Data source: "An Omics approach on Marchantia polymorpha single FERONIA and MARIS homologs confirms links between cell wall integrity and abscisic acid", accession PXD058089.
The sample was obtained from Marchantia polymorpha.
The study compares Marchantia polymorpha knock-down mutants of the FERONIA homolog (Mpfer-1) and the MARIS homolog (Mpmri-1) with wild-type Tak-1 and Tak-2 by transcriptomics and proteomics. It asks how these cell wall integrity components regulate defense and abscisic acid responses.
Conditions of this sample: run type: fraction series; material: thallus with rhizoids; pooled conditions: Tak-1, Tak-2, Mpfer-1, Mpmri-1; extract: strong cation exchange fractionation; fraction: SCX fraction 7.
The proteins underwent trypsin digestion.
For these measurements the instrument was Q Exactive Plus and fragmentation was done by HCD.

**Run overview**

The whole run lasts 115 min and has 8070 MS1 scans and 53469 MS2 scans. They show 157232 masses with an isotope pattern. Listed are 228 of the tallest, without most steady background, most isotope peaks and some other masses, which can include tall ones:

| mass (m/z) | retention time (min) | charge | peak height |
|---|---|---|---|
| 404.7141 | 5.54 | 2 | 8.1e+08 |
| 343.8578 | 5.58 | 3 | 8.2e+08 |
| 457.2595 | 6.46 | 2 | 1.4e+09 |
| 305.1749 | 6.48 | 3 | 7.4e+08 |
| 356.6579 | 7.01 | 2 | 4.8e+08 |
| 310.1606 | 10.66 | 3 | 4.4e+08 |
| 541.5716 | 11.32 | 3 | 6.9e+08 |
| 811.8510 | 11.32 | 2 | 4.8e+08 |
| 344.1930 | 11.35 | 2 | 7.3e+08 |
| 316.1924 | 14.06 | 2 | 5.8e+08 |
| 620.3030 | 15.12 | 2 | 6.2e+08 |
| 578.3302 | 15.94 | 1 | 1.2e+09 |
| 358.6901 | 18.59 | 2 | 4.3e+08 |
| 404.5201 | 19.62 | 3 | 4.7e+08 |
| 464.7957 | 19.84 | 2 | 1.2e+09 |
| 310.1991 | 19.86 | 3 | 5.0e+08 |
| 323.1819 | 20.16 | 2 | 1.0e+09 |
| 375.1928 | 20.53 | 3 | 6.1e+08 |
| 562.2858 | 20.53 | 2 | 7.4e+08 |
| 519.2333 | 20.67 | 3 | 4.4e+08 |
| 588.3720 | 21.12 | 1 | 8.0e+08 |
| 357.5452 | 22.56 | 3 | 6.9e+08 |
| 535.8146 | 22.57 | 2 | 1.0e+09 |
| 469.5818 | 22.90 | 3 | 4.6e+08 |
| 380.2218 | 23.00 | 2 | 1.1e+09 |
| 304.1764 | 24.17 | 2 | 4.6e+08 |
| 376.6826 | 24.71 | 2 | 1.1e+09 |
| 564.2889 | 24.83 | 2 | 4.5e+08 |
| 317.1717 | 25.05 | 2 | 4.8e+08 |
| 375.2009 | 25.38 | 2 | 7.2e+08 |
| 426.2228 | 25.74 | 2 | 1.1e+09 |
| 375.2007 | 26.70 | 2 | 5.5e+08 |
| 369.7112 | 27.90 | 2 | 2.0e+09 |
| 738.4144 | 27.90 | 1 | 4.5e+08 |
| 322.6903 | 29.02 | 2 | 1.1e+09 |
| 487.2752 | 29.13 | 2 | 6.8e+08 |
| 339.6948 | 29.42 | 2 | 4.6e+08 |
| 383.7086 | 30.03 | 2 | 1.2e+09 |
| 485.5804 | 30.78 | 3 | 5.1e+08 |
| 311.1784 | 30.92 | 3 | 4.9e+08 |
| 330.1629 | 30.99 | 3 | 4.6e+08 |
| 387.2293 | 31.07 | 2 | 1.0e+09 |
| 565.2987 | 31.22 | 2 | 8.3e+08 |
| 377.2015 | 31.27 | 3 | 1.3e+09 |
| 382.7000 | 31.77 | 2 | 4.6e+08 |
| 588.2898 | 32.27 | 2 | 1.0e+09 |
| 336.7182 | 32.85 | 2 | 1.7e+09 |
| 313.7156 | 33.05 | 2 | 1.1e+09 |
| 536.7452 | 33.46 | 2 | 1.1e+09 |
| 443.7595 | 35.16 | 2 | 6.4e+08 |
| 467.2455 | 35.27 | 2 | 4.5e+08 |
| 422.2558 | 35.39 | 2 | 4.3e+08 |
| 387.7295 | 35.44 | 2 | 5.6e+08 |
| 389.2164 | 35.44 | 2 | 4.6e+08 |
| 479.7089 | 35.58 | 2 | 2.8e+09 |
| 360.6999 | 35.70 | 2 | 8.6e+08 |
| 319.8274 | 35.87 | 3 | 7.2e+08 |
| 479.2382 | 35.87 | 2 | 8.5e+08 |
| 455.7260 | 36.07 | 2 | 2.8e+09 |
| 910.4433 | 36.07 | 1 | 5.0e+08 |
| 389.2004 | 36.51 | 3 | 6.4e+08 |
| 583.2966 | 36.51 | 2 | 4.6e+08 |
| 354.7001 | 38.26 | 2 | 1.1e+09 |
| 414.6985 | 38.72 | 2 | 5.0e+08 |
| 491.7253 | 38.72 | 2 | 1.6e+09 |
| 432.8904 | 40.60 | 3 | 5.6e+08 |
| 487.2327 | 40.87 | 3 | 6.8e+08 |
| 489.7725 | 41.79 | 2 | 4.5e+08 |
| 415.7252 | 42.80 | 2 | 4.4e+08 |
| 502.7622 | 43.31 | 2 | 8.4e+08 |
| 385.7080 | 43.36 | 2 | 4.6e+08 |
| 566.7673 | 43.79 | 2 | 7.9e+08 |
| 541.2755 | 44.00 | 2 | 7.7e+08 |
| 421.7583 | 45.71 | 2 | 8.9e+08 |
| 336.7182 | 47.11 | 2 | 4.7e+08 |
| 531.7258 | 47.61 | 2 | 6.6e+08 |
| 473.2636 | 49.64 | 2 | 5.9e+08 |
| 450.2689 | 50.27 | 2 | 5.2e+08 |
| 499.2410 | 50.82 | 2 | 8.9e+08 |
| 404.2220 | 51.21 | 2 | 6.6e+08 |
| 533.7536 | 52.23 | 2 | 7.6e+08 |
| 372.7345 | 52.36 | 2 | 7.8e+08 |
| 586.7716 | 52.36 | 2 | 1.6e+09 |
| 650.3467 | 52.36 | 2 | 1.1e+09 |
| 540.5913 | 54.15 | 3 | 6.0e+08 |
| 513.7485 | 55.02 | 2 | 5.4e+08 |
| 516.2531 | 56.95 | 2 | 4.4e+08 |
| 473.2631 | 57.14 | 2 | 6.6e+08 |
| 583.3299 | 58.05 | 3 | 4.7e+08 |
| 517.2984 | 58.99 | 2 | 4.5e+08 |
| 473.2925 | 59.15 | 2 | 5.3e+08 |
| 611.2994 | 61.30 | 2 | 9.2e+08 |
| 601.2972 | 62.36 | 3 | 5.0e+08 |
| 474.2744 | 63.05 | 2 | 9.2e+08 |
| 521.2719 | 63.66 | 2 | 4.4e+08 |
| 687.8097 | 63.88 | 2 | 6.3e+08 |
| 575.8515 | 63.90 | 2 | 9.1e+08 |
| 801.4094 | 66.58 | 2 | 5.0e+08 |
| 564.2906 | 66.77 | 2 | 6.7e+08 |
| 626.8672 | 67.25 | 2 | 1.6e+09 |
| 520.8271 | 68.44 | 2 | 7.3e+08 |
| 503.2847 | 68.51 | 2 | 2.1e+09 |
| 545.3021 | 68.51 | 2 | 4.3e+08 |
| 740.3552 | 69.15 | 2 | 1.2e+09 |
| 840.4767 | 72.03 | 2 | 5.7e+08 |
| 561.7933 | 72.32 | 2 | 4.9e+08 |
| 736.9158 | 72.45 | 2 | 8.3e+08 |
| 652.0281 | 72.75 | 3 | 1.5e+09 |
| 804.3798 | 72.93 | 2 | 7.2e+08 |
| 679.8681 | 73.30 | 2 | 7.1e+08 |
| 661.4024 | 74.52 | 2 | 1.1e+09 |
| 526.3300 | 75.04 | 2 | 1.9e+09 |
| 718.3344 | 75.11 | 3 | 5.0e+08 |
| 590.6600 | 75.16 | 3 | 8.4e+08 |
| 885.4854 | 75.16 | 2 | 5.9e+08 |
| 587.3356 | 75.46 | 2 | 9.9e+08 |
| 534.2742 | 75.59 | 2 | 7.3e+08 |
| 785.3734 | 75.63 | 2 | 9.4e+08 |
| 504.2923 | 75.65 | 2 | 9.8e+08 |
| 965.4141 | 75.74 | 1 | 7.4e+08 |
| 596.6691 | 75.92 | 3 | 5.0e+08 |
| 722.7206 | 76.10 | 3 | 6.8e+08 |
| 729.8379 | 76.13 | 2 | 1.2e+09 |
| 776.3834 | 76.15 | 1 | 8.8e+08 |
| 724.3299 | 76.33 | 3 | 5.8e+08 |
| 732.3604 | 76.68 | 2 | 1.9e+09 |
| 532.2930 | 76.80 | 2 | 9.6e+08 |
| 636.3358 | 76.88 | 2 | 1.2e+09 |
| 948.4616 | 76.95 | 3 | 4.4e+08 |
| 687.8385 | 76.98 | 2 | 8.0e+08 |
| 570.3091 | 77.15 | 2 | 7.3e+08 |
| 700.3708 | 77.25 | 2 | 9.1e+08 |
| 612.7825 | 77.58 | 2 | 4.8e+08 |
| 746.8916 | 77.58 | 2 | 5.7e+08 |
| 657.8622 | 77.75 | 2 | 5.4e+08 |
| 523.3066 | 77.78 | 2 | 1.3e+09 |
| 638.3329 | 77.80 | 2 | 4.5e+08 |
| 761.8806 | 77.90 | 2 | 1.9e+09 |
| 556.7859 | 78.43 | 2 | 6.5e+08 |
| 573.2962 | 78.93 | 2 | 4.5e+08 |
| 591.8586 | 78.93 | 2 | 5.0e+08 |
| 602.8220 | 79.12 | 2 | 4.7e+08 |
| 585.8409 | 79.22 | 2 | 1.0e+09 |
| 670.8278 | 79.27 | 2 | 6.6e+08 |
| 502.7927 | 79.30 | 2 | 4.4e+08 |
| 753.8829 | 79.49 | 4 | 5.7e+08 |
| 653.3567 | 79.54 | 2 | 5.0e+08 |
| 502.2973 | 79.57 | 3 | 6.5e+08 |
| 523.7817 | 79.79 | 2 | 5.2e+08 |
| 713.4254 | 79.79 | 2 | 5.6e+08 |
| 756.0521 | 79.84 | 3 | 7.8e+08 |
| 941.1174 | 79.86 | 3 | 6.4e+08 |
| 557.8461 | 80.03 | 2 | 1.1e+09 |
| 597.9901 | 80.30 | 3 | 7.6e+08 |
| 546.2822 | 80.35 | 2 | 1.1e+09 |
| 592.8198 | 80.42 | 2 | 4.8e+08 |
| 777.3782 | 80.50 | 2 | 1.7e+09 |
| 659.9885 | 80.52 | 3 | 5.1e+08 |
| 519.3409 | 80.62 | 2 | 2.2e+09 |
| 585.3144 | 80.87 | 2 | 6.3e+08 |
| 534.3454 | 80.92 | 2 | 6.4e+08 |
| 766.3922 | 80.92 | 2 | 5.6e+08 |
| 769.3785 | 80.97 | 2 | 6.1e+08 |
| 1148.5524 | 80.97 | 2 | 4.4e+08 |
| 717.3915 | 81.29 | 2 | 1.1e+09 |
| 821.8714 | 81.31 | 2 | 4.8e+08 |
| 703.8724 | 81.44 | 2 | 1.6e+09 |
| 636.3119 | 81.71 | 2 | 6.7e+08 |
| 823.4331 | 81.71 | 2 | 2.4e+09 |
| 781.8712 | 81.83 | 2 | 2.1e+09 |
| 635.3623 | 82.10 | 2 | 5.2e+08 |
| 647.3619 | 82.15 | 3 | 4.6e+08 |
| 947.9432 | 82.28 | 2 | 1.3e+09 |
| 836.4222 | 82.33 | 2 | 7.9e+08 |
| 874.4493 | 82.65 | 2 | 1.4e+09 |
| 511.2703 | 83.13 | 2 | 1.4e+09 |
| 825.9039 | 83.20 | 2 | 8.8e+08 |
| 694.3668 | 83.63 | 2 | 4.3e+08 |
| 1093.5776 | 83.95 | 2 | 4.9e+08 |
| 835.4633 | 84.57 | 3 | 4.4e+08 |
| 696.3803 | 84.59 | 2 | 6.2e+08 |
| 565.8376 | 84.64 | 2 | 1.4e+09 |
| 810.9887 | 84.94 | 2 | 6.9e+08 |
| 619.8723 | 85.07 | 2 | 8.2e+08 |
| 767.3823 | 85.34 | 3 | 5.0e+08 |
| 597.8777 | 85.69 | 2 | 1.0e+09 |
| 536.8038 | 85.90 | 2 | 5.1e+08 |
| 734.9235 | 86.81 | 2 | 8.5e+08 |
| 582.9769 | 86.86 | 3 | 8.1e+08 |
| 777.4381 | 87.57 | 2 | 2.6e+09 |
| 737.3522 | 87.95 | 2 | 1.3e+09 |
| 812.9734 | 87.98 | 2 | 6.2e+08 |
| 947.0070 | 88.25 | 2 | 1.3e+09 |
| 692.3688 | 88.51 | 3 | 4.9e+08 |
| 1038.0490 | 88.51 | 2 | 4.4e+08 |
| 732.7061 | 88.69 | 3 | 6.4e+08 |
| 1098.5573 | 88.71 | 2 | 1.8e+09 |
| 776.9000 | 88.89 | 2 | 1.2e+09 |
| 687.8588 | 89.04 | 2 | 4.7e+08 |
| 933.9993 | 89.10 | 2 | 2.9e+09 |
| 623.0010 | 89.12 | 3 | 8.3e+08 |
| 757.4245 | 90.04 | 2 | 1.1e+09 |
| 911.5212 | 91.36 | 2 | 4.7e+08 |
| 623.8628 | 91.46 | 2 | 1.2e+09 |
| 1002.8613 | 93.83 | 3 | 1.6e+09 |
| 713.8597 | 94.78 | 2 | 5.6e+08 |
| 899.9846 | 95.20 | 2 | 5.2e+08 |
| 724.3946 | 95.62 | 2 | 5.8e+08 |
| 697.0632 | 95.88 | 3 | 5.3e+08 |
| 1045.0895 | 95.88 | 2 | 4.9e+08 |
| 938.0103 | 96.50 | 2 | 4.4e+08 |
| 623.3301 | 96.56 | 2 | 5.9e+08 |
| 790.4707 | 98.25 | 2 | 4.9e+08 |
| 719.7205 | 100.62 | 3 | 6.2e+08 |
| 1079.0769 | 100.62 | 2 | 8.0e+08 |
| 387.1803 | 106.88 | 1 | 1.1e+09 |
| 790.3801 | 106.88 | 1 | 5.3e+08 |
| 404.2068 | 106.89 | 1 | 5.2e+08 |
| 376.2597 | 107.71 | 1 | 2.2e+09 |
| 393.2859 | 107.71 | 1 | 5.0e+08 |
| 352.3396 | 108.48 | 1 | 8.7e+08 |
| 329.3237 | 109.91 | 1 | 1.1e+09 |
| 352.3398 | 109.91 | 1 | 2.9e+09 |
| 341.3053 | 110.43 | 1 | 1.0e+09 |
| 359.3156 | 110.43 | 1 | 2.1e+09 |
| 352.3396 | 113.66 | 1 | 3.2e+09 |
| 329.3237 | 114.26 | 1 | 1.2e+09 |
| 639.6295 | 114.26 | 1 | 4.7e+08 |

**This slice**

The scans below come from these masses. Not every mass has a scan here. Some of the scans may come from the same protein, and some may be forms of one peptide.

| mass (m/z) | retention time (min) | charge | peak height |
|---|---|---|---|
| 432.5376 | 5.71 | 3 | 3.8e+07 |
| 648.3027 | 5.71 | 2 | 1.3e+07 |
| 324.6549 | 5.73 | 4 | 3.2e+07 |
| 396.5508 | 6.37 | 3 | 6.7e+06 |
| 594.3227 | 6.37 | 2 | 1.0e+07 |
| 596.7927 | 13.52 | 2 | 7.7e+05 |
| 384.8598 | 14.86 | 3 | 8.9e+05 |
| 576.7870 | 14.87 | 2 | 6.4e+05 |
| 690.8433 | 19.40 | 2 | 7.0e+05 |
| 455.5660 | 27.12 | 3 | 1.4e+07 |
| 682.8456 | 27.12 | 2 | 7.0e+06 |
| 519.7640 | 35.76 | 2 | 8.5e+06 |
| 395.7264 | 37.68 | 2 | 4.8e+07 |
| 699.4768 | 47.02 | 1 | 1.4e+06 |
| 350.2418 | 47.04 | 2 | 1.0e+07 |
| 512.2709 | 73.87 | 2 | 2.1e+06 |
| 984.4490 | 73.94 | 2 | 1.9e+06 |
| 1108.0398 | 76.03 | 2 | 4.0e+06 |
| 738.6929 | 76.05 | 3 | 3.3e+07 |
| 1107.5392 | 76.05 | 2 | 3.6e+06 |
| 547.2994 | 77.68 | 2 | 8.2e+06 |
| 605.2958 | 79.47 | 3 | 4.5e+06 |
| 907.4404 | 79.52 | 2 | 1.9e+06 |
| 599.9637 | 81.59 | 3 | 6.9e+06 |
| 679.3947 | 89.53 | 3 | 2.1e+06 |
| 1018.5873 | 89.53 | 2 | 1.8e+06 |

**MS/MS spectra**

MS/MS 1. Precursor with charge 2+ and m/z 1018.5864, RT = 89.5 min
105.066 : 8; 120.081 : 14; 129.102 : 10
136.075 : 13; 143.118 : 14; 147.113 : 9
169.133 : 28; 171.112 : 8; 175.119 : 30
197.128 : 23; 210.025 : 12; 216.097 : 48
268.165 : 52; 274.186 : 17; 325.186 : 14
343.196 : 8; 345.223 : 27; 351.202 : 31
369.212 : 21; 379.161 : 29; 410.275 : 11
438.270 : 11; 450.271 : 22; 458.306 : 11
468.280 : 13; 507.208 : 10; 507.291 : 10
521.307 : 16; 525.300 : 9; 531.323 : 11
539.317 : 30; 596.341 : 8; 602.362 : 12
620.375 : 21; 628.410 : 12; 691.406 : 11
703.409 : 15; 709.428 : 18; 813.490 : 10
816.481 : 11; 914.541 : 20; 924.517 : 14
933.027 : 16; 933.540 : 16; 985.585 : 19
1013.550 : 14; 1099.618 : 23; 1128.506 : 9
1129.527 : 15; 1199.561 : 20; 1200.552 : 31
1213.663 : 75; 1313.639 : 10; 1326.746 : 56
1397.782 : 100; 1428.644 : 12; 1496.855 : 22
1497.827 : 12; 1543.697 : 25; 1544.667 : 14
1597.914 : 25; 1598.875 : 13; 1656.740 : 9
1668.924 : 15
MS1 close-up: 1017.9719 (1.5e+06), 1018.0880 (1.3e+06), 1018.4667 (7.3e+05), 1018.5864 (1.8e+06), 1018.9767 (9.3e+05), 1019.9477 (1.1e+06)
Peak annotations: 143.118 [a2] | 169.133 [int. PV-CO] | 171.112 [b2] | 175.119 [y1] | 197.128 [int. PV] | 216.097 [int. TN] | 268.165 [b3] | 274.186 [y2] | 343.196 [int. ATVA] | 345.223 [y3] | 369.212 [int. PVAT] | 410.275 [a5] | 438.270 [b5] | 458.306 [y4] | 468.280 [int. PVATV] | 521.307 [b6-H2O] | 539.317 [b6] | 620.375 [b7-H2O] | 628.410 [y6] | 691.406 [b8-H2O] | 709.428 [b8] | 813.490 [y8] | 914.541 [y9] | 924.517 [y19-NH3++] | 933.027 [y19++] | 985.585 [y10] | 1099.618 [y11] | 1213.663 [y12] | 1326.746 [y13] | 1397.782 [y14] | 1496.855 [y15] | 1597.914 [y16] | 1668.924 [y17]
Suggested sequence: GIPVATVAINNATNAGLLAVR with an M+1 precursor (confidence 99%)
From: phosphoribosylaminoimidazole carboxylase (AXG93_2062s1180, A0A176VEU2)

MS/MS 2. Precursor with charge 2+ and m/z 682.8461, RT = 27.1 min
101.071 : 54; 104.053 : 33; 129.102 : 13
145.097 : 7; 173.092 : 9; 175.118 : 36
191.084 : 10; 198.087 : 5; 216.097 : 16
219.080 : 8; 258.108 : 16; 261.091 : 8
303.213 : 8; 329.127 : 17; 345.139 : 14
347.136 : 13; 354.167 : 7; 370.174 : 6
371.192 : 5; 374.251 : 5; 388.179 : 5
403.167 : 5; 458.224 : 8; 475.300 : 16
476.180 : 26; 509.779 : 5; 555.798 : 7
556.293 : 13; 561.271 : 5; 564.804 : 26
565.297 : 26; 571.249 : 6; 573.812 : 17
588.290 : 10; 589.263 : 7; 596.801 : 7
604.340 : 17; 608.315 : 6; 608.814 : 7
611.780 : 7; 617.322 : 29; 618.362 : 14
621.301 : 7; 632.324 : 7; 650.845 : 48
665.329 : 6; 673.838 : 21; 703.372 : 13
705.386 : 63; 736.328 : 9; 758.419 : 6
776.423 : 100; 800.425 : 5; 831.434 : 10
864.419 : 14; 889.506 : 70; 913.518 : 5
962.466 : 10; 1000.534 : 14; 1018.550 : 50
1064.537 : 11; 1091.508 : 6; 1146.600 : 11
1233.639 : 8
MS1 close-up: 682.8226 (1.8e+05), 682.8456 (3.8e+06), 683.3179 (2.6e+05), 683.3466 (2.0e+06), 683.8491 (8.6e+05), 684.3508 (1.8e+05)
Peak annotations: 101.071 [immonium Q] | 104.053 [immonium M] | 145.097 [int. AT-CO] | 173.092 [int. AT] | 175.118 [y1] | 191.084 [a2] | 198.087 [int. SQ-H2O] | 216.097 [int. SQ] | 219.080 [b2] | 258.108 [int. QE] | 303.213 [y2] | 329.127 [b3-H2O] | 345.139 [int. SQE] | 347.136 [b3] | 371.192 [int. QEL] | 374.251 [y3] | 458.224 [int. SQEL] | 475.300 [y4] | 476.180 [b4] | 509.779 [y9++] | 561.271 [a5] | 564.804 [y10-H2O++] | 565.297 [y10-NH3++] | 571.249 [b5-H2O] | 573.812 [y10++] | 589.263 [b5] | 604.340 [y5] | 608.315 [y11-H2O++] | 608.814 [y11-NH3++] | 617.322 [y11++] | 673.838 [precursor-H2O++] | 705.386 [y6] | 758.419 [y7-H2O] | 776.423 [y7] | 889.506 [y8] | 1000.534 [y9-H2O] | 1018.550 [y9] | 1146.600 [y10] | 1233.639 [y11]
Suggested sequence: MSQELATETAKR (confidence 99%)
From: BSD domain-containing protein (AXG93_4170s1080, A0A176VM29)

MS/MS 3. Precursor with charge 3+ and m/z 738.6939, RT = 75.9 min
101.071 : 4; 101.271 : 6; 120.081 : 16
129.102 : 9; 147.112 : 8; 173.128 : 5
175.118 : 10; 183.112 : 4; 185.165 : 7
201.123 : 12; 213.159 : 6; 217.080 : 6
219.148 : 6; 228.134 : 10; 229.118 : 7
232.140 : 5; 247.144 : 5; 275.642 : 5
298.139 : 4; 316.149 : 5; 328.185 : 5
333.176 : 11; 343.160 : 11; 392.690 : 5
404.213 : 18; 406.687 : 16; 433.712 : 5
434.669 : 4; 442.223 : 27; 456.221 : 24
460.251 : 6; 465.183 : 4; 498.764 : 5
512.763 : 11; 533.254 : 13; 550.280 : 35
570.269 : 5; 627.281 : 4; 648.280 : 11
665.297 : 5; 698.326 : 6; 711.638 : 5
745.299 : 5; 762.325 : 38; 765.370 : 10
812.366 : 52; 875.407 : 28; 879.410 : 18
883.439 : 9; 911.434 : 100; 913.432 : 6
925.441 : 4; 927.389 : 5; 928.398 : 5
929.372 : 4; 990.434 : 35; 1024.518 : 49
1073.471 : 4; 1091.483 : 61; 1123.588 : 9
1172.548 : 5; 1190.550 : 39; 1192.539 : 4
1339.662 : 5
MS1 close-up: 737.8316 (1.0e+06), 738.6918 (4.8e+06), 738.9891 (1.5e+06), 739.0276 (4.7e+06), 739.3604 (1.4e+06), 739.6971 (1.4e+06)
Peak annotations: 120.081 [immonium F] | 129.102 [y1-H2O] | 147.112 [y1] | 173.128 [int. VT-CO] | 183.112 [int. VT-H2O] | 185.165 [int. VI-CO] | 201.123 [int. VT] | 213.159 [int. VI] | 217.080 [int. TD] | 219.148 [a2] | 228.134 [int. IN] | 229.118 [int. DI] | 247.144 [b2] | 316.149 [y3-NH3] | 333.176 [y3] | 343.160 [int. DIN] | 404.213 [y4] | 406.687 [b8++] | 456.221 [b9++] | 512.763 [b10++] | 533.254 [y5] | 570.269 [b5] | 627.281 [b6] | 648.280 [y6] | 698.326 [b7] | 745.299 [y7-NH3] | 762.325 [y7] | 812.366 [b8] | 875.407 [y8] | 883.439 [a9] | 911.434 [b9] | 990.434 [y9] | 1024.518 [b10] | 1073.471 [y10-H2O] | 1091.483 [y10] | 1123.588 [b11] | 1172.548 [y11-H2O] | 1190.550 [y11] | 1339.662 [b13]
Suggested sequence: VFADHGANVIVTDINDEAGEK (confidence 99%)
From: Uncharacterized protein (AXG93_313s1050, A0A176VD22)

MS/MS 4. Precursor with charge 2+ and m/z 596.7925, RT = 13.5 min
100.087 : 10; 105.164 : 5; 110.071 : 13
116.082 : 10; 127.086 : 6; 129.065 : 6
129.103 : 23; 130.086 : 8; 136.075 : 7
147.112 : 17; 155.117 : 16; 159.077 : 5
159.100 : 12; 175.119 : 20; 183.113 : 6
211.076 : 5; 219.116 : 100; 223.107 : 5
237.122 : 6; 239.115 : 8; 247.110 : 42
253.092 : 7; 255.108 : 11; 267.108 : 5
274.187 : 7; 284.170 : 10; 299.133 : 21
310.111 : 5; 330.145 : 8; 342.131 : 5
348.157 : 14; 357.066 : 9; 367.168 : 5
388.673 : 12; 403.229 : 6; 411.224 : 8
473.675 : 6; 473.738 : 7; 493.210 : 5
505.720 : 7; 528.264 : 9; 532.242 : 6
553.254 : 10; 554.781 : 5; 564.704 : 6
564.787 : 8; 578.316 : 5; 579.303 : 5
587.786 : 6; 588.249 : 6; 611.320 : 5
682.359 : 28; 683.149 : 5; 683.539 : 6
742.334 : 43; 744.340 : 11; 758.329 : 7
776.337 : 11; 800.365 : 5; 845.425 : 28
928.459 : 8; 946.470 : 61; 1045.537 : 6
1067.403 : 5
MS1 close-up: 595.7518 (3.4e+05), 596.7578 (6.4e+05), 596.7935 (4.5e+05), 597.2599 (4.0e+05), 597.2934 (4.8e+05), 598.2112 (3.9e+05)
Peak annotations: 110.071 [immonium H] | 129.103 [y1-H2O] | 130.086 [y1-NH3] | 136.075 [immonium Y] | 147.112 [y1] | 183.113 [b2-CH4SO] | 219.116 [a2] | 247.110 [b2] | 284.170 [y2] | 330.145 [b3-H2O] | 348.157 [b3] | 473.738 [y8++] | 493.210 [b4-H2O] | 564.787 [precursor-CH4SO++] | 587.786 [precursor-H2O++] | 611.320 [y5] | 682.359 [y6] | 845.425 [y7] | 928.459 [y8-H2O] | 946.470 [y8] | 1045.537 [y9]
Suggested sequence: M(+15.99)VTYAQQAHK (confidence 99%)
From: phosphoribosylaminoimidazole carboxylase (AXG93_2062s1180, A0A176VEU2)

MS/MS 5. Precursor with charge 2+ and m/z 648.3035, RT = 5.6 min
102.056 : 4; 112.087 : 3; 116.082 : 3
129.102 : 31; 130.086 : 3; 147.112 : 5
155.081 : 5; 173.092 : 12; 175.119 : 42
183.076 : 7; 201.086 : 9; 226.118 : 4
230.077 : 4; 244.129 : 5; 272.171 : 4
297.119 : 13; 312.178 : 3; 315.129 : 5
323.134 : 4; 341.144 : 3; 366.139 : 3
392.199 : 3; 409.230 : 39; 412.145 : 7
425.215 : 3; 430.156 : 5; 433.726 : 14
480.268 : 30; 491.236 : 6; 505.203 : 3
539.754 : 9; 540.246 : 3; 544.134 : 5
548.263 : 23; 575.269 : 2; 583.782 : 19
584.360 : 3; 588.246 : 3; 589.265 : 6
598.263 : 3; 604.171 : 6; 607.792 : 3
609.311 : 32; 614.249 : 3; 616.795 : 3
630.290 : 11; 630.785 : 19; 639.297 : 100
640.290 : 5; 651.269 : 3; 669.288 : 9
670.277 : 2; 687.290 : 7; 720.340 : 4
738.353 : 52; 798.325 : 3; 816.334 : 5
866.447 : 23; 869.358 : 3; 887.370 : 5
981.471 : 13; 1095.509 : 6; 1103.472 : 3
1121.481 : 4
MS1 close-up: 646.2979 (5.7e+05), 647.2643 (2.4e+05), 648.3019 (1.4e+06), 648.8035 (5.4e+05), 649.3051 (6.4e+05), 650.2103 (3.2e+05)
Peak annotations: 102.056 [a1] | 112.087 [immonium R-NH3] | 173.092 [a2] | 175.119 [y1] | 183.076 [b2-H2O] | 201.086 [b2] | 230.077 [int. ND] | 244.129 [int. DK] | 297.119 [b3-H2O] | 312.178 [y2] | 315.129 [b3] | 392.199 [y3-NH3] | 409.230 [y3] | 412.145 [b4-H2O] | 425.215 [y7-NH3++] | 430.156 [b4] | 433.726 [y7++] | 480.268 [y4] | 491.236 [y8++] | 539.754 [y9-NH3++] | 540.246 [b5-H2O] | 548.263 [y9++] | 575.269 [y10-NH3++] | 583.782 [y10++] | 609.311 [y5] | 639.297 [precursor-H2O++] | 669.288 [b6-H2O] | 687.290 [b6] | 720.340 [y6-H2O] | 738.353 [y6] | 798.325 [b7-H2O] | 816.334 [b7] | 866.447 [y7] | 869.358 [b8-H2O] | 887.370 [b8] | 981.471 [y8] | 1095.509 [y9] | 1103.472 [b10-H2O] | 1121.481 [b10]
Suggested sequence: EANDKEEAPHR (confidence 99%)
From: Hypervirulence associated protein TUDOR domain-containing protein (AXG93_1962s1100, A0A176WF44)

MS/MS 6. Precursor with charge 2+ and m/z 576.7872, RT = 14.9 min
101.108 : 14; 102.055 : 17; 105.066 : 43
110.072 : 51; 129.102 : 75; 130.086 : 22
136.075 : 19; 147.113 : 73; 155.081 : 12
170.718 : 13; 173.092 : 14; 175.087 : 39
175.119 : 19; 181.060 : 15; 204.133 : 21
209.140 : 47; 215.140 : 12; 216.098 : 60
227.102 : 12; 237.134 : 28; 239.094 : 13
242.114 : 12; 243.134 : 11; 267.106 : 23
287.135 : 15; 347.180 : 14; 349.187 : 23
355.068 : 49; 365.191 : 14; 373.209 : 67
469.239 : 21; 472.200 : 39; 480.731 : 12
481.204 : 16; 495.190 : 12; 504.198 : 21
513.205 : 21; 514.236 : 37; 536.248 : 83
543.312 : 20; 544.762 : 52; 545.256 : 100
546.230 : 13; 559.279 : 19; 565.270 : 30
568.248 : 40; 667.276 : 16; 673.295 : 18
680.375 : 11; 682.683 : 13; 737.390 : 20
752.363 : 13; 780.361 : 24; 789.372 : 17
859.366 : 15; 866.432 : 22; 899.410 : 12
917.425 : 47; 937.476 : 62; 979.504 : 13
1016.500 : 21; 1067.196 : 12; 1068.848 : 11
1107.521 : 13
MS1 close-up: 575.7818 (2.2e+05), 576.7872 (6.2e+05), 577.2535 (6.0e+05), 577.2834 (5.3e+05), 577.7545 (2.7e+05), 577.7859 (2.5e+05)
Peak annotations: 101.108 [immonium K] | 102.055 [immonium E] | 110.072 [immonium H] | 129.102 [y1-H2O] | 130.086 [y1-NH3] | 147.113 [y1] | 216.098 [b2] | 287.135 [b3] | 373.209 [y3] | 469.239 [y9++] | 543.312 [y5] | 667.276 [b7] | 680.375 [y6] | 737.390 [y7] | 752.363 [a8] | 780.361 [b8] | 866.432 [y8] | 937.476 [y9]
Suggested sequence: SQAEGHGIPEK (confidence 99%)
From: N-acetyltransferase domain-containing protein (Mp_4g16870, A0AAF6BAN1)
Further peaks fit a co-eluting peptide: HVQAVEDEAR (2+, m/z 577.28): 175.119 [y1] | 237.134 [b2] | 365.191 [b3] | 789.372 [y7] | 917.425 [y8] | 1016.500 [y9]

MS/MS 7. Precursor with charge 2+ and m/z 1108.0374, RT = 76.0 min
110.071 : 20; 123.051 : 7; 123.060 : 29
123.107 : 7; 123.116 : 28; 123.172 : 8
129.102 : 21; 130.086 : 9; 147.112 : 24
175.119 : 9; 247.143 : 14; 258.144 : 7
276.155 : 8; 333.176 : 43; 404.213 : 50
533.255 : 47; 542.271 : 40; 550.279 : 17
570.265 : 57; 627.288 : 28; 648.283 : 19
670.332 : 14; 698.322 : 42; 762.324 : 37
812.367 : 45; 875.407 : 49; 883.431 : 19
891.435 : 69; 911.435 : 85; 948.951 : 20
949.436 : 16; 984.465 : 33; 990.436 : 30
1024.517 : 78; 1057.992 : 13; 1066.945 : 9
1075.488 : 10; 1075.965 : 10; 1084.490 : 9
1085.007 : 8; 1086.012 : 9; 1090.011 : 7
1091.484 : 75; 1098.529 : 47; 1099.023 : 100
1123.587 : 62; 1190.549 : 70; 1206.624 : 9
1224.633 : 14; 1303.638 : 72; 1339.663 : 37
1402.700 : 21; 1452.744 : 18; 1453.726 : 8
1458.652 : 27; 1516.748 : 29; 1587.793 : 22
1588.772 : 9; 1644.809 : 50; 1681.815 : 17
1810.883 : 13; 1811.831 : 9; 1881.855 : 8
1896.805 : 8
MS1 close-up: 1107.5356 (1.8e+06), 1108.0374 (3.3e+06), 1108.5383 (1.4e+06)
Peak annotations: 110.071 [immonium H] | 129.102 [y1-H2O] | 130.086 [y1-NH3] | 147.112 [y1] | 247.143 [b2] | 258.144 [y2-H2O] | 276.155 [y2] | 333.176 [y3] | 404.213 [y4] | 533.255 [y5] | 542.271 [a5] | 570.265 [b5] | 627.288 [b6] | 648.283 [y6] | 670.332 [b13++] | 698.322 [b7] | 762.324 [y7] | 812.367 [b8] | 875.407 [y8] | 891.435 [y17++] | 911.435 [b9] | 948.951 [y18++] | 984.465 [y19++] | 990.436 [y9] | 1024.517 [b10] | 1057.992 [y20++] | 1091.484 [y10] | 1098.529 [precursor-H2O++] | 1099.023 [precursor-NH3++] | 1123.587 [b11] | 1190.549 [y11] | 1206.624 [b12-H2O] | 1224.633 [b12] | 1303.638 [y12] | 1339.663 [b13] | 1402.700 [y13] | 1452.744 [b14] | 1516.748 [y14] | 1587.793 [y15] | 1644.809 [y16] | 1681.815 [b16]
Suggested sequence: VFADHGANVIVTDINDEAGEK with an M+1 precursor (confidence 99%)
From: Uncharacterized protein (AXG93_313s1050, A0A176VD22)

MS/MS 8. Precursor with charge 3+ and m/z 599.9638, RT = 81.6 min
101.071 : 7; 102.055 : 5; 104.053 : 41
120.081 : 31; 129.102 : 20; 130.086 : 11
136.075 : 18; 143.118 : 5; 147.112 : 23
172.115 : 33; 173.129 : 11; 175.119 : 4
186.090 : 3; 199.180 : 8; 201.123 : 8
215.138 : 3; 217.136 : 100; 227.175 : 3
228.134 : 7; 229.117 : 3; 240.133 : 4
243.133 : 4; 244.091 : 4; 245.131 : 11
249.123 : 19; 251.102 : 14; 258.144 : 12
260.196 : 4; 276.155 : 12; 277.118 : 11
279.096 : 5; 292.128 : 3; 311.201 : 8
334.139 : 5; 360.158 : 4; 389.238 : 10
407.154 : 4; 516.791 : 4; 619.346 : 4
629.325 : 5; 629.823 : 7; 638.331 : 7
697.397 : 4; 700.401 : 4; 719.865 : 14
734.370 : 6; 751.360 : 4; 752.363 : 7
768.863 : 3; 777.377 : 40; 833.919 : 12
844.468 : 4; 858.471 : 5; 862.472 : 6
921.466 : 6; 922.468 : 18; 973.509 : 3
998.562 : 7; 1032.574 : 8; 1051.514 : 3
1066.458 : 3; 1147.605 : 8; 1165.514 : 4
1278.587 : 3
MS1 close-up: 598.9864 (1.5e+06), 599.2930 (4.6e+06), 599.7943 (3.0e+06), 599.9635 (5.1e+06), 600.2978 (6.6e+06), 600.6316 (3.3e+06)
Peak annotations: 101.071 [immonium Q] | 102.055 [immonium E] | 104.053 [immonium M] | 129.102 [y1-H2O] | 130.086 [y1-NH3] | 136.075 [immonium Y] | 147.112 [y1] | 201.123 [int. ID-CO] | 215.138 [int. LE-CO] | 217.136 [a2] | 229.117 [int. ID] | 243.133 [int. LE] | 244.091 [int. QD] | 245.131 [b2] | 251.102 [int. DY-CO] | 258.144 [y2-H2O] | 276.155 [y2] | 279.096 [int. DY] | 292.128 [int. YQ] | 360.158 [b3] | 389.238 [y3] | 407.154 [int. DYQ] | 516.791 [y9++] | 619.346 [y5] | 629.325 [y11-H2O++] | 629.823 [y11-NH3++] | 638.331 [y11++] | 719.865 [y12++] | 734.370 [y6] | 768.863 [y13-NH3++] | 777.377 [y13++] | 833.919 [y14++] | 862.472 [y7] | 1032.574 [y9] | 1147.605 [y10]
Suggested sequence: MIDYQDGLKDMVLEK (confidence 99%)
From: phosphoribosylaminoimidazole carboxylase (AXG93_2062s1180, A0A176VEU2)

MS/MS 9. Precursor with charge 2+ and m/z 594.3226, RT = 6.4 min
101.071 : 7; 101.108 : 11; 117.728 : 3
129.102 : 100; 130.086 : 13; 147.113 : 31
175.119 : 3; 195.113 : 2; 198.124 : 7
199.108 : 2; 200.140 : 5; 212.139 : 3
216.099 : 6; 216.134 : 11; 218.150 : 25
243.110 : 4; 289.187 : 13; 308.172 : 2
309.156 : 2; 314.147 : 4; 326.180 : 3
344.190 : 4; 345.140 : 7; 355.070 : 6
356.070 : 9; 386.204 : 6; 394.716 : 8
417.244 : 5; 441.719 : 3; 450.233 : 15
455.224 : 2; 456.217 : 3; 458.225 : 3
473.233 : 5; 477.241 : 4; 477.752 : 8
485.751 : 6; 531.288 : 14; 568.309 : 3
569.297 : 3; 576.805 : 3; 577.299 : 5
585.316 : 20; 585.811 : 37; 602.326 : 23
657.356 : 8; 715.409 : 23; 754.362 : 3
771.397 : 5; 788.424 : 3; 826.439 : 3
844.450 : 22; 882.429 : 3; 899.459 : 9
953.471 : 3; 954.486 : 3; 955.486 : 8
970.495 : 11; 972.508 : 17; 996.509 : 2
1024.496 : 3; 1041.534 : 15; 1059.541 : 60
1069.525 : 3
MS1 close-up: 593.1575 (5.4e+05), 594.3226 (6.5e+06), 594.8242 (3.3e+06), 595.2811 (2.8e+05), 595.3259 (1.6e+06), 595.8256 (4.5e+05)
Peak annotations: 101.071 [immonium Q] | 101.108 [a1] | 129.102 [y1-H2O] | 130.086 [y1-NH3] | 147.113 [y1] | 198.124 [b2-H2O] | 199.108 [b2-NH3] | 200.140 [y2-H2O] | 216.099 [int. SQ] | 216.134 [b2] | 218.150 [y2] | 243.110 [int. NQ] | 289.187 [y3] | 314.147 [int. ANQ] | 326.180 [b3-H2O] | 344.190 [b3] | 345.140 [int. SQE] | 386.204 [b7++] | 417.244 [y4] | 441.719 [b8-NH3++] | 450.233 [b8++] | 455.224 [b4-H2O] | 458.225 [int. SQEL] | 473.233 [b4] | 477.241 [b9-NH3++] | 477.752 [y9-H2O++] | 485.751 [b9++] | 531.288 [y5] | 568.309 [b5-H2O] | 569.297 [b5-NH3] | 585.316 [precursor-H2O++] | 585.811 [precursor-NH3++] | 602.326 [y6] | 657.356 [b6] | 715.409 [y7] | 771.397 [b7] | 826.439 [y8-H2O] | 844.450 [y8] | 882.429 [b8-NH3] | 899.459 [b8] | 953.471 [b9-NH3] | 955.486 [y9-NH3] | 970.495 [b9] | 972.508 [y9] | 1024.496 [b10-NH3] | 1041.534 [b10] | 1059.541 [y10]
Suggested sequence: KSQELANQAAK (confidence 99%)
From: BSD domain-containing protein (AXG93_4170s1080, A0A176VM29)

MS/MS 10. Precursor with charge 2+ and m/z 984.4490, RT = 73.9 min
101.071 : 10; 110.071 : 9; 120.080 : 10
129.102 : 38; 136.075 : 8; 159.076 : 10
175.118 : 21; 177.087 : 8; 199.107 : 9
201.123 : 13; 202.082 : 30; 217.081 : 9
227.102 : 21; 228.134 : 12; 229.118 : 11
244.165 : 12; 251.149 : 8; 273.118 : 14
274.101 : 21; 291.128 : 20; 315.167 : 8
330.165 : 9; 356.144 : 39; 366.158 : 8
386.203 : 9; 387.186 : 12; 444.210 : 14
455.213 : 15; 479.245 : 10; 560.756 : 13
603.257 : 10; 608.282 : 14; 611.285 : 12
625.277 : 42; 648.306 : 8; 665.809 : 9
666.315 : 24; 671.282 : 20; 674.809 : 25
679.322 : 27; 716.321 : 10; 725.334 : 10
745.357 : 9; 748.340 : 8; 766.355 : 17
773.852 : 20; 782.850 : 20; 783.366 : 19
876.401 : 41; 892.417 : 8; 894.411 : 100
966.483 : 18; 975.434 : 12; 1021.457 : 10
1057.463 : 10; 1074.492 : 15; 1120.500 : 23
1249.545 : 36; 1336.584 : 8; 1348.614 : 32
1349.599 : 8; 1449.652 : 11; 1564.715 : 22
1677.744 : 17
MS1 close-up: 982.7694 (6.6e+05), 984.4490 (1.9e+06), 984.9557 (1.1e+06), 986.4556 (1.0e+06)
Peak annotations: 101.071 [immonium Q] | 110.071 [immonium H] | 159.076 [y2-H2O] | 177.087 [y2] | 199.107 [int. PE-CO] | 201.123 [int. VT] | 202.082 [int. NS] | 217.081 [int. TD] | 227.102 [int. PE] | 228.134 [int. LN] | 229.118 [int. EV] | 251.149 [int. HL] | 273.118 [y3-H2O] | 274.101 [y3-NH3] | 291.128 [y3] | 315.167 [int. LNS] | 330.165 [int. EVT] | 356.144 [int. PEE] | 366.158 [b3] | 386.203 [y4-H2O] | 387.186 [y4-NH3] | 444.210 [int. TDLN] | 455.213 [int. PEEV] | 479.245 [b4] | 560.756 [b10++] | 603.257 [y6-NH3] | 608.282 [b5] | 625.277 [b11++] | 665.809 [b12-H2O++] | 671.282 [int. PEEVTD] | 674.809 [b12++] | 679.322 [b6] | 716.321 [b13-H2O++] | 725.334 [b13++] | 748.340 [b7-H2O] | 766.355 [b7] | 773.852 [b14-H2O++] | 782.850 [b14++] | 876.401 [b8-H2O] | 894.411 [b8] | 975.434 [precursor-H2O++] | 1057.463 [y10-NH3] | 1074.492 [y10] | 1120.500 [b10] | 1249.545 [b11] | 1348.614 [b12] | 1449.652 [b13]
Suggested sequence: MPHLEASQPEEVTDLNSA (confidence 90%)
From: Hypervirulence associated protein TUDOR domain-containing protein (AXG93_1962s1100, A0A176WF44)

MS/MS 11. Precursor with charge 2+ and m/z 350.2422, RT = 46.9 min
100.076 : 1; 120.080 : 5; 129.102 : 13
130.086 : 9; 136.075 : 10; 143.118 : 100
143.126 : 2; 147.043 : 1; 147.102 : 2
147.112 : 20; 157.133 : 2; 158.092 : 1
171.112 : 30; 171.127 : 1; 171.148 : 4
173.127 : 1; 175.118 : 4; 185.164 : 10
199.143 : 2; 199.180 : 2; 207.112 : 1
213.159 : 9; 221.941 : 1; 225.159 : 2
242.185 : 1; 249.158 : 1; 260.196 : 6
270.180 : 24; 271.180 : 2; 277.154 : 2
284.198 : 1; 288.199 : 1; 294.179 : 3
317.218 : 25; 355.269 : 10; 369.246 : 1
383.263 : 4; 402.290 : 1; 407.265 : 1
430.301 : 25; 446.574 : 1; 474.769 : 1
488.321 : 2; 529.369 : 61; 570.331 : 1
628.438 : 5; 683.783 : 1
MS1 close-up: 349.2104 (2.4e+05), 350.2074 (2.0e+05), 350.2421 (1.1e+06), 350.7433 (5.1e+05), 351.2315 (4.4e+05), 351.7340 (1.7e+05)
Peak annotations: 129.102 [y1-H2O] | 130.086 [y1-NH3] | 143.118 [a2] | 147.112 [y1] | 171.112 [b2] | 171.148 [int. VV-CO] | 185.164 [int. VL-CO] | 199.143 [int. VV] | 213.159 [int. VL] | 242.185 [a3] | 260.196 [y2] | 270.180 [b3] | 284.198 [int. LGI] | 317.218 [y3] | 355.269 [a4] | 369.246 [int. VVLG] | 383.263 [b4] | 430.301 [y4] | 529.369 [y5] | 628.438 [y6]
Suggested sequence: AVVLGIK (confidence 99%)
From: Uncharacterized protein (AXG93_313s1050, A0A176VD22)

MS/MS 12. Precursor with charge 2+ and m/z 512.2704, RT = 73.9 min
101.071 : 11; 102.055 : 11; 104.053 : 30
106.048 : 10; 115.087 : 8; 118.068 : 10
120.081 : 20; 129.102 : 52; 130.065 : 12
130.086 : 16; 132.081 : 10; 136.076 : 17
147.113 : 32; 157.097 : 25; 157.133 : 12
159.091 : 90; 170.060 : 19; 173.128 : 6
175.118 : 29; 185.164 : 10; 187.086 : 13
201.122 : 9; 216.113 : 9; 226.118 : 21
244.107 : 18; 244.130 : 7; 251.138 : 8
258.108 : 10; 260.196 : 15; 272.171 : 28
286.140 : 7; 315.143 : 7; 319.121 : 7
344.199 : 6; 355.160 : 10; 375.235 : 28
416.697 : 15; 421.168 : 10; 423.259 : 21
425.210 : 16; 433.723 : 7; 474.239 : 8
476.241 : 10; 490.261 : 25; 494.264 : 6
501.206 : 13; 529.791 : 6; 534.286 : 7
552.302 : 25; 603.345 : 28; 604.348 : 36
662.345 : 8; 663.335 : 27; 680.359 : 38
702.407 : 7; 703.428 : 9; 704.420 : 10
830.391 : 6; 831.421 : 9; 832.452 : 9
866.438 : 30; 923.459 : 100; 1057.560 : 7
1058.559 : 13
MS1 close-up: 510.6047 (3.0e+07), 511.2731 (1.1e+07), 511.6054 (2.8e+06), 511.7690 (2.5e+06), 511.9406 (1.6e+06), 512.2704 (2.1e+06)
Peak annotations: 101.071 [immonium Q] | 102.055 [immonium E] | 129.102 [a2] | 130.086 [y1-NH3] | 136.076 [immonium Y] | 147.113 [y1] | 157.097 [b2] | 159.091 [immonium W] | 216.113 [int. GW-CO] | 244.107 [int. GW] | 258.108 [int. QE] | 260.196 [y2] | 315.143 [int. WQ] | 421.168 [int. QEY] | 423.259 [y3] | 425.210 [y6-NH3++] | 433.723 [y6++] | 501.206 [int. GWQE] | 534.286 [y4-H2O] | 552.302 [y4] | 662.345 [y5-H2O] | 663.335 [y5-NH3] | 680.359 [y5] | 866.438 [y6] | 923.459 [y7]
Suggested sequence: VGWQEYLK with an M+1 precursor (confidence 99%)
From: phosphoribosylaminoimidazole carboxylase (AXG93_2062s1180, A0A176VEU2)

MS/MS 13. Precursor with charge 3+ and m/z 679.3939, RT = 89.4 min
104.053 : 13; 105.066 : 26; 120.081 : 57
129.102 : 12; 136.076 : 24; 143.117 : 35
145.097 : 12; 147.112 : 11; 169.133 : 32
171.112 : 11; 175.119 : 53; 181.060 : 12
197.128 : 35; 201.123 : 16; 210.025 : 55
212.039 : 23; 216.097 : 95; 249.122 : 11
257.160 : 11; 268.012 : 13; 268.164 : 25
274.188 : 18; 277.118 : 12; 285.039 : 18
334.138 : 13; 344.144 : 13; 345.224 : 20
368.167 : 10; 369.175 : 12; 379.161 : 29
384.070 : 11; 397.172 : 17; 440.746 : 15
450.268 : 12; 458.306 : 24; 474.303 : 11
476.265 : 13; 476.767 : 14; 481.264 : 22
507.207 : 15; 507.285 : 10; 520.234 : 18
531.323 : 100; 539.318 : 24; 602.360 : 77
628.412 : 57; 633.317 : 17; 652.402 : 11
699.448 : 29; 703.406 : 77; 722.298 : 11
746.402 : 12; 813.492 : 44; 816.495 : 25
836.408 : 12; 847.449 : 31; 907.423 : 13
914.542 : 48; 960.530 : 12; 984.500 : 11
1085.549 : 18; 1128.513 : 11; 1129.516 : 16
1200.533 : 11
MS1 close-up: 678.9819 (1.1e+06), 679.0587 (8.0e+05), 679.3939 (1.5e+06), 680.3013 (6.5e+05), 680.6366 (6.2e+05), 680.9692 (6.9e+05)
Peak annotations: 143.117 [a2] | 171.112 [b2] | 175.119 [y1] | 257.160 [y2-NH3] | 268.164 [b3] | 274.188 [y2] | 345.224 [y3] | 458.306 [y4] | 539.318 [b6] | 628.412 [y6] | 699.448 [y7] | 813.492 [y8] | 914.542 [y9]
Suggested sequence: GIPVATVAINNATNAGLLAVR with an M+1 precursor (confidence 98%)
From: phosphoribosylaminoimidazole carboxylase (AXG93_2062s1180, A0A176VEU2)

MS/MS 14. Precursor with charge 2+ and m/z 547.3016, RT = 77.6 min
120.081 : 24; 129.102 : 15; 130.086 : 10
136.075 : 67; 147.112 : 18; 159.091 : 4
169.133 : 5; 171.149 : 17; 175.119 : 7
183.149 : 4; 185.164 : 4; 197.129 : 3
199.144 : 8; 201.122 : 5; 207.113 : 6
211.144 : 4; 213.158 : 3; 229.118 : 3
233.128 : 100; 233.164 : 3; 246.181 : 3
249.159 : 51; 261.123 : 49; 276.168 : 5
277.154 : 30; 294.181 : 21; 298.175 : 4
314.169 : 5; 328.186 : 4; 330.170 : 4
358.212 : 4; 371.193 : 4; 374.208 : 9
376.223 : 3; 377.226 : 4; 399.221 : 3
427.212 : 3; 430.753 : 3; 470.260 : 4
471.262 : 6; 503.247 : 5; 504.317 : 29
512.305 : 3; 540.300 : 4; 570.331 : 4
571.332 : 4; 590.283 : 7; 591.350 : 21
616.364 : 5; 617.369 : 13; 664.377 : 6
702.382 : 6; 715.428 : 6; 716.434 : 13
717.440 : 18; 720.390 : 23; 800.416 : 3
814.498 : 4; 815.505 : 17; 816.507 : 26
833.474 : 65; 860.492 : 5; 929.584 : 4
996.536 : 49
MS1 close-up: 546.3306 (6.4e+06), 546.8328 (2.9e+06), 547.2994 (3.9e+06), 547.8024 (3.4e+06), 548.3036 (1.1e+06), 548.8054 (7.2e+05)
Peak annotations: no ion series assigned
Suggested sequence: unidentified

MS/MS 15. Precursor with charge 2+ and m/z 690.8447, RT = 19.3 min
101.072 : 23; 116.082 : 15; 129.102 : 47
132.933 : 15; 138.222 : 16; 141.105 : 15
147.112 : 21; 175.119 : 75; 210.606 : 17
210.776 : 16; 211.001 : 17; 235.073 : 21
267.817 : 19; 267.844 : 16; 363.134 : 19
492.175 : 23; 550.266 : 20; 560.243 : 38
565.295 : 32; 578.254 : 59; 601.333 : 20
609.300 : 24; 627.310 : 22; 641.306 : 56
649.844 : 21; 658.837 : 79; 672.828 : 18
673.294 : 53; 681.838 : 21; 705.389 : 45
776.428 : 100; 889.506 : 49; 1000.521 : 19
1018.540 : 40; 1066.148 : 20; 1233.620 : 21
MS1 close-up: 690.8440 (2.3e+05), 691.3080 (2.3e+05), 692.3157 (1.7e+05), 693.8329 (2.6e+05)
Relative to scan 2, the neutral mass is about 16.00 Da heavier. The peaks in common include scan 2's y1, y6, y7, y8, y9 and y11. Shifted by that mass: scan 2's b2 to 235.073, b3 to 363.134, b4 to 492.175.
Peak annotations: 101.072 [immonium Q] | 175.119 [y1] | 235.073 [b2] | 363.134 [b3] | 492.175 [b4] | 565.295 [y10-NH3++] | 681.838 [precursor-H2O++] | 705.389 [y6] | 776.428 [y7] | 889.506 [y8] | 1018.540 [y9] | 1233.620 [y11]
Suggested sequence: M(+15.99)SQELATETAKR (confidence 99%)
From: BSD domain-containing protein (AXG93_4170s1080, A0A176VM29)

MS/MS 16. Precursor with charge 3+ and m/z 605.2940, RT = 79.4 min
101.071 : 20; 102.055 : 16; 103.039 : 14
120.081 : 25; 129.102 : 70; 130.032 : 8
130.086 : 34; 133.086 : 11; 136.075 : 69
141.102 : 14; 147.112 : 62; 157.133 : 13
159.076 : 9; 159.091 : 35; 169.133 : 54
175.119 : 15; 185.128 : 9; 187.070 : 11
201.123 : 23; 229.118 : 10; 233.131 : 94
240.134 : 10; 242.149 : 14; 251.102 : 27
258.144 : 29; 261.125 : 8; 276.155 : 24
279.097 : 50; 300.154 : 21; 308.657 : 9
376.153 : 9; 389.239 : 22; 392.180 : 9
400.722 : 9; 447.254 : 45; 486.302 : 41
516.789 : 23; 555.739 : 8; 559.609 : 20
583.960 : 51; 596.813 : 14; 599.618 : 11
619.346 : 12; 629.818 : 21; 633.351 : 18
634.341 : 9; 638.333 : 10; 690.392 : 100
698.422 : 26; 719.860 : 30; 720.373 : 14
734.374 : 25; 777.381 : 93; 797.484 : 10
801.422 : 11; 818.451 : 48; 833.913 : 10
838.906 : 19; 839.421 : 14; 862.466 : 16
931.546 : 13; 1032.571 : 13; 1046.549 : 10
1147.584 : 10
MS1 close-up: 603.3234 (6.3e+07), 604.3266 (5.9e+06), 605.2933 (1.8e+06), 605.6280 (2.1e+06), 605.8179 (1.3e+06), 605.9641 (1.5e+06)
Compared with scan 8, the neutral mass is about 15.99 Da heavier. The peaks in common include that scan's y7, y9, y9++, y10, y11++, y12++, y13++ and y14++. Moved by the same mass: that scan's b2 to 261.125, b3 to 376.153.
Peak annotations: 101.071 [immonium Q] | 102.055 [immonium E] | 129.102 [y1-H2O] | 130.086 [y1-NH3] | 136.075 [immonium Y] | 147.112 [y1] | 233.131 [a2] | 258.144 [y2-H2O] | 261.125 [b2] | 276.155 [y2] | 376.153 [b3] | 389.239 [y3] | 392.180 [int. IDY] | 516.789 [y9++] | 583.960 [precursor-CH4SO+++] | 599.618 [precursor-NH3+++] | 619.346 [y5] | 629.818 [y11-NH3++] | 638.333 [y11++] | 719.860 [y12++] | 734.374 [y6] | 777.381 [y13++] | 833.913 [y14++] | 862.466 [y7] | 1032.571 [y9] | 1147.584 [y10]
Suggested sequence: M(+15.99)IDYQDGLKDMVLEK (confidence 99%)
From: phosphoribosylaminoimidazole carboxylase (AXG93_2062s1180, A0A176VEU2)

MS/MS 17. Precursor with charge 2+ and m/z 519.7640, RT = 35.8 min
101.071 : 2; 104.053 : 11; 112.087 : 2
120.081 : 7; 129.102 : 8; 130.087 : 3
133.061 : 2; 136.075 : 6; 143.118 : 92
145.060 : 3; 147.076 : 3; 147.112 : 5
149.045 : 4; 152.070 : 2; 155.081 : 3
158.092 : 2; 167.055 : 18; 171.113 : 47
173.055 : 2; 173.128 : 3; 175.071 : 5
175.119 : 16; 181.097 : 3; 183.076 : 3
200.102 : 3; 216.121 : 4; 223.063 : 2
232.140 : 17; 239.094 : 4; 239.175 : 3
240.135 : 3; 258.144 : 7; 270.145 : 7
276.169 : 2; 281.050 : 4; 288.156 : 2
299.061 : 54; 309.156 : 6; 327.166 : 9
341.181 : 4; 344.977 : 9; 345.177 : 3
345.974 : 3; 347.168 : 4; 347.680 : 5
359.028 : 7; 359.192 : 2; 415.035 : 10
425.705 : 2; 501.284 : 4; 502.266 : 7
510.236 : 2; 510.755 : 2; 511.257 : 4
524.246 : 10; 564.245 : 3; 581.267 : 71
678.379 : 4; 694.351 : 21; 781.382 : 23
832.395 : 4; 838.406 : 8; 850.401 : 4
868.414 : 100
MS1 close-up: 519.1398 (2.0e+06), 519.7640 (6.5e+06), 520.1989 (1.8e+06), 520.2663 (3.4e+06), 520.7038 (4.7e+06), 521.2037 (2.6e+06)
Peak annotations: 112.087 [immonium R-NH3] | 136.075 [immonium Y] | 143.118 [a2] | 147.076 [int. SS-CO] | 158.092 [y1-NH3] | 171.113 [b2] | 175.071 [int. SS] | 175.119 [y1] | 240.135 [b3-H2O] | 258.144 [b3] | 270.145 [int. SSL-H2O] | 288.156 [int. SSL] | 327.166 [b4-H2O] | 345.177 [b4] | 347.680 [y6++] | 425.705 [y8-H2O++] | 510.755 [precursor-H2O++] | 524.246 [y4] | 564.245 [y5-NH3] | 581.267 [y5] | 694.351 [y6] | 781.382 [y7] | 850.401 [y8-H2O] | 868.414 [y8]
Suggested sequence: AVSSLGGYER (confidence 99%)
From: phosphoribosylaminoimidazole carboxylase (AXG93_2062s1180, A0A176VEU2)

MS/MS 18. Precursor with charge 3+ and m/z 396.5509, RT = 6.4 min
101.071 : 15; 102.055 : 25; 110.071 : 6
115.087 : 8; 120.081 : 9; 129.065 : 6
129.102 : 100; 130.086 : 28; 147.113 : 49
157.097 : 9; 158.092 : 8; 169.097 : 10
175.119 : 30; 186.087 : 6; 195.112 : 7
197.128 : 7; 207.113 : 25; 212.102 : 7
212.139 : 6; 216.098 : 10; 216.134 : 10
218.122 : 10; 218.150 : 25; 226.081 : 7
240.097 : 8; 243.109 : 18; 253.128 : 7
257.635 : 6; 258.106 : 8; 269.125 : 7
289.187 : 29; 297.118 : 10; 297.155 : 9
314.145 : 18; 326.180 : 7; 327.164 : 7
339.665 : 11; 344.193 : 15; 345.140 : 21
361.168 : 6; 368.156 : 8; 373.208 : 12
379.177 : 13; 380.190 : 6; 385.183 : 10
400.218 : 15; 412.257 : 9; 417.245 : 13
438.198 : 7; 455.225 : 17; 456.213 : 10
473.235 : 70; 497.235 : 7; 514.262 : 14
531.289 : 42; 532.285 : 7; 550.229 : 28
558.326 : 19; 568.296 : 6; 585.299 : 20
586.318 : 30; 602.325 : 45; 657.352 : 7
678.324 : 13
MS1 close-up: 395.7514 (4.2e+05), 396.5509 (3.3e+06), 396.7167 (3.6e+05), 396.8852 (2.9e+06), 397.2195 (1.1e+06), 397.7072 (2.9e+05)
The same neutral mass as scan 9, at another charge and at about the same time. Shared peaks include scan 9's b4, b6, y1, y2, y3, y4, y5 and y6.
Peak annotations: 101.071 [immonium Q] | 102.055 [immonium E] | 129.102 [y1-H2O] | 130.086 [y1-NH3] | 147.113 [y1] | 158.092 [int. AN-CO] | 186.087 [int. AN] | 216.098 [int. SQ] | 216.134 [b2] | 218.150 [y2] | 240.097 [int. QE-H2O] | 243.109 [int. NQ] | 257.635 [y5-NH3++] | 258.106 [int. QE] | 289.187 [y3] | 314.145 [int. ANQ] | 326.180 [b3-H2O] | 327.164 [b3-NH3] | 344.193 [b3] | 345.140 [int. SQE] | 385.183 [int. ANQA] | 400.218 [y4-NH3] | 417.245 [y4] | 455.225 [b4-H2O] | 456.213 [b4-NH3] | 473.235 [b4] | 514.262 [y5-NH3] | 531.289 [y5] | 558.326 [a5] | 585.299 [y6-NH3] | 586.318 [b5] | 602.325 [y6] | 657.352 [b6]
Suggested sequence: KSQELANQAAK (confidence 99%)
From: BSD domain-containing protein (AXG93_4170s1080, A0A176VM29)

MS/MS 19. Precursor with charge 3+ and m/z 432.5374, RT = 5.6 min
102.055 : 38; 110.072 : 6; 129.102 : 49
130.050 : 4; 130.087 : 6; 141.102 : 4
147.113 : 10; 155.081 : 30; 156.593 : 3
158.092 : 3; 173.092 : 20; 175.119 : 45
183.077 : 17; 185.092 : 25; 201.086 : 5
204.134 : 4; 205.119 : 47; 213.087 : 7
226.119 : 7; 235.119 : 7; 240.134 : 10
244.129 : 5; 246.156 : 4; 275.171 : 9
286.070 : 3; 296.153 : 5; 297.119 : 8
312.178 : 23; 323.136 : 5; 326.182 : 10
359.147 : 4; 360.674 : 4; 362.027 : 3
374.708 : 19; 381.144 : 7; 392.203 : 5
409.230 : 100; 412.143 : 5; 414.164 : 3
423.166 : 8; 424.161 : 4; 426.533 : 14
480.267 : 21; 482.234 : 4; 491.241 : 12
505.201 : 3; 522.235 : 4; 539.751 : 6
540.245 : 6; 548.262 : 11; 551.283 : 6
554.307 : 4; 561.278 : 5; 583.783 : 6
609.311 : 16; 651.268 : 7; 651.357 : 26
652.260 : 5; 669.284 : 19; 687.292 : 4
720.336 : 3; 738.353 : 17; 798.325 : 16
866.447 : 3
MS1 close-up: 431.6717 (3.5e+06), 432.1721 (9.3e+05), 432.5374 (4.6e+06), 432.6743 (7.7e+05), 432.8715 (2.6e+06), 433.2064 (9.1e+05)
The same neutral mass as scan 5, at another charge and at about the same time. The peaks in common include scan 5's y3, y4, y5, y6, y7, y8++, y9++ and y10++.
Peak annotations: 102.055 [a1] | 110.072 [immonium H] | 156.593 [y2++] | 158.092 [y1-NH3] | 173.092 [a2] | 175.119 [y1] | 183.077 [b2-H2O] | 201.086 [b2] | 205.119 [y3++] | 235.119 [int. PH] | 244.129 [int. DK] | 296.153 [y5-H2O++] | 297.119 [b3-H2O] | 312.178 [y2] | 360.674 [y6-H2O++] | 392.203 [y3-NH3] | 409.230 [y3] | 412.143 [b4-H2O] | 426.533 [precursor-H2O+++] | 480.267 [y4] | 482.234 [y8-H2O++] | 491.241 [y8++] | 539.751 [y9-NH3++] | 540.245 [b5-H2O] | 548.262 [y9++] | 583.783 [y10++] | 609.311 [y5] | 669.284 [b6-H2O] | 687.292 [b6] | 720.336 [y6-H2O] | 738.353 [y6] | 798.325 [b7-H2O] | 866.447 [y7]
Suggested sequence: EANDKEEAPHR (confidence 99%)
From: Hypervirulence associated protein TUDOR domain-containing protein (AXG93_1962s1100, A0A176WF44)

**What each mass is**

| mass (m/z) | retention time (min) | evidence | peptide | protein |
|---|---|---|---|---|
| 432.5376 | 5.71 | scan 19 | EANDKEEAPHR | Hypervirulence associated protein TUDOR domain-containing protein (A0A176WF44) |
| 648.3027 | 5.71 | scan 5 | EANDKEEAPHR | Hypervirulence associated protein TUDOR domain-containing protein (A0A176WF44) |
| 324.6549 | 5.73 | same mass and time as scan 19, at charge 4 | EANDKEEAPHR | Hypervirulence associated protein TUDOR domain-containing protein (A0A176WF44) |
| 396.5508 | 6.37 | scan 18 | KSQELANQAAK | BSD domain-containing protein (A0A176VM29) |
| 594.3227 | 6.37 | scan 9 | KSQELANQAAK | BSD domain-containing protein (A0A176VM29) |
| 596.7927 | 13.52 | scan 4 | M(+15.99)VTYAQQAHK | phosphoribosylaminoimidazole carboxylase (A0A176VEU2) |
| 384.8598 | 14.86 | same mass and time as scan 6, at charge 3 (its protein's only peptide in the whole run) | SQAEGHGIPEK | N-acetyltransferase domain-containing protein (A0AAF6BAN1) (rests on one peptide) |
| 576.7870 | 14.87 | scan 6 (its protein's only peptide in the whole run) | SQAEGHGIPEK | N-acetyltransferase domain-containing protein (A0AAF6BAN1) (rests on one peptide) |
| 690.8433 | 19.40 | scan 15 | M(+15.99)SQELATETAKR | BSD domain-containing protein (A0A176VM29) |
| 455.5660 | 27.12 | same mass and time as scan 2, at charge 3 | MSQELATETAKR | BSD domain-containing protein (A0A176VM29) |
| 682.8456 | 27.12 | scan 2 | MSQELATETAKR | BSD domain-containing protein (A0A176VM29) |
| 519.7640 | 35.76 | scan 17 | AVSSLGGYER | phosphoribosylaminoimidazole carboxylase (A0A176VEU2) |
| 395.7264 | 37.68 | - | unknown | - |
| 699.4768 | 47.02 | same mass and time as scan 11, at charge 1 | AVVLGIK | Uncharacterized protein (A0A176VD22) |
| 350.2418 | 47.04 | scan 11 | AVVLGIK | Uncharacterized protein (A0A176VD22) |
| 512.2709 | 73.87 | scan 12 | VGWQEYLK with an M+1 precursor | phosphoribosylaminoimidazole carboxylase (A0A176VEU2) |
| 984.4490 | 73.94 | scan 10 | MPHLEASQPEEVTDLNSA | Hypervirulence associated protein TUDOR domain-containing protein (A0A176WF44) |
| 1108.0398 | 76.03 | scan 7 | VFADHGANVIVTDINDEAGEK with an M+1 precursor | Uncharacterized protein (A0A176VD22) |
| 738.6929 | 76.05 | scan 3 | VFADHGANVIVTDINDEAGEK | Uncharacterized protein (A0A176VD22) |
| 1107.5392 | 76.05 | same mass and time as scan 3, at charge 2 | VFADHGANVIVTDINDEAGEK | Uncharacterized protein (A0A176VD22) |
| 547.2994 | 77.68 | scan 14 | unknown | - |
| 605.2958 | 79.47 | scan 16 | M(+15.99)IDYQDGLKDMVLEK | phosphoribosylaminoimidazole carboxylase (A0A176VEU2) |
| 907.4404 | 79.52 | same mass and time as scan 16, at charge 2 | M(+15.99)IDYQDGLKDMVLEK | phosphoribosylaminoimidazole carboxylase (A0A176VEU2) |
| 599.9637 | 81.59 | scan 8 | MIDYQDGLKDMVLEK | phosphoribosylaminoimidazole carboxylase (A0A176VEU2) |
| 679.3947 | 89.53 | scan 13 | GIPVATVAINNATNAGLLAVR with an M+1 precursor | phosphoribosylaminoimidazole carboxylase (A0A176VEU2) |
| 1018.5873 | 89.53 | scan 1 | GIPVATVAINNATNAGLLAVR with an M+1 precursor | phosphoribosylaminoimidazole carboxylase (A0A176VEU2) |

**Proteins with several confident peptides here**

- Scans 1, 4, 8, 12, 13, 16 and 17: 5 peptides of phosphoribosylaminoimidazole carboxylase (AXG93_2062s1180, A0A176VEU2). These scans cover residues 273-282, 556-565, 618-638, 651-665 and 672-679 of its 679 residues.
- Scans 2, 9, 15 and 18: 2 peptides of BSD domain-containing protein (AXG93_4170s1080, A0A176VM29). These scans cover residues 18-40 of its 339 residues.
- Scans 3, 7 and 11: 2 peptides of Uncharacterized protein (AXG93_313s1050, A0A176VD22). These scans cover residues 56-76 and 146-152 of its 291 residues.
- Scans 5, 10 and 19: 2 peptides of Hypervirulence associated protein TUDOR domain-containing protein (AXG93_1962s1100, A0A176WF44). These scans cover residues 218-246 of its 246 residues.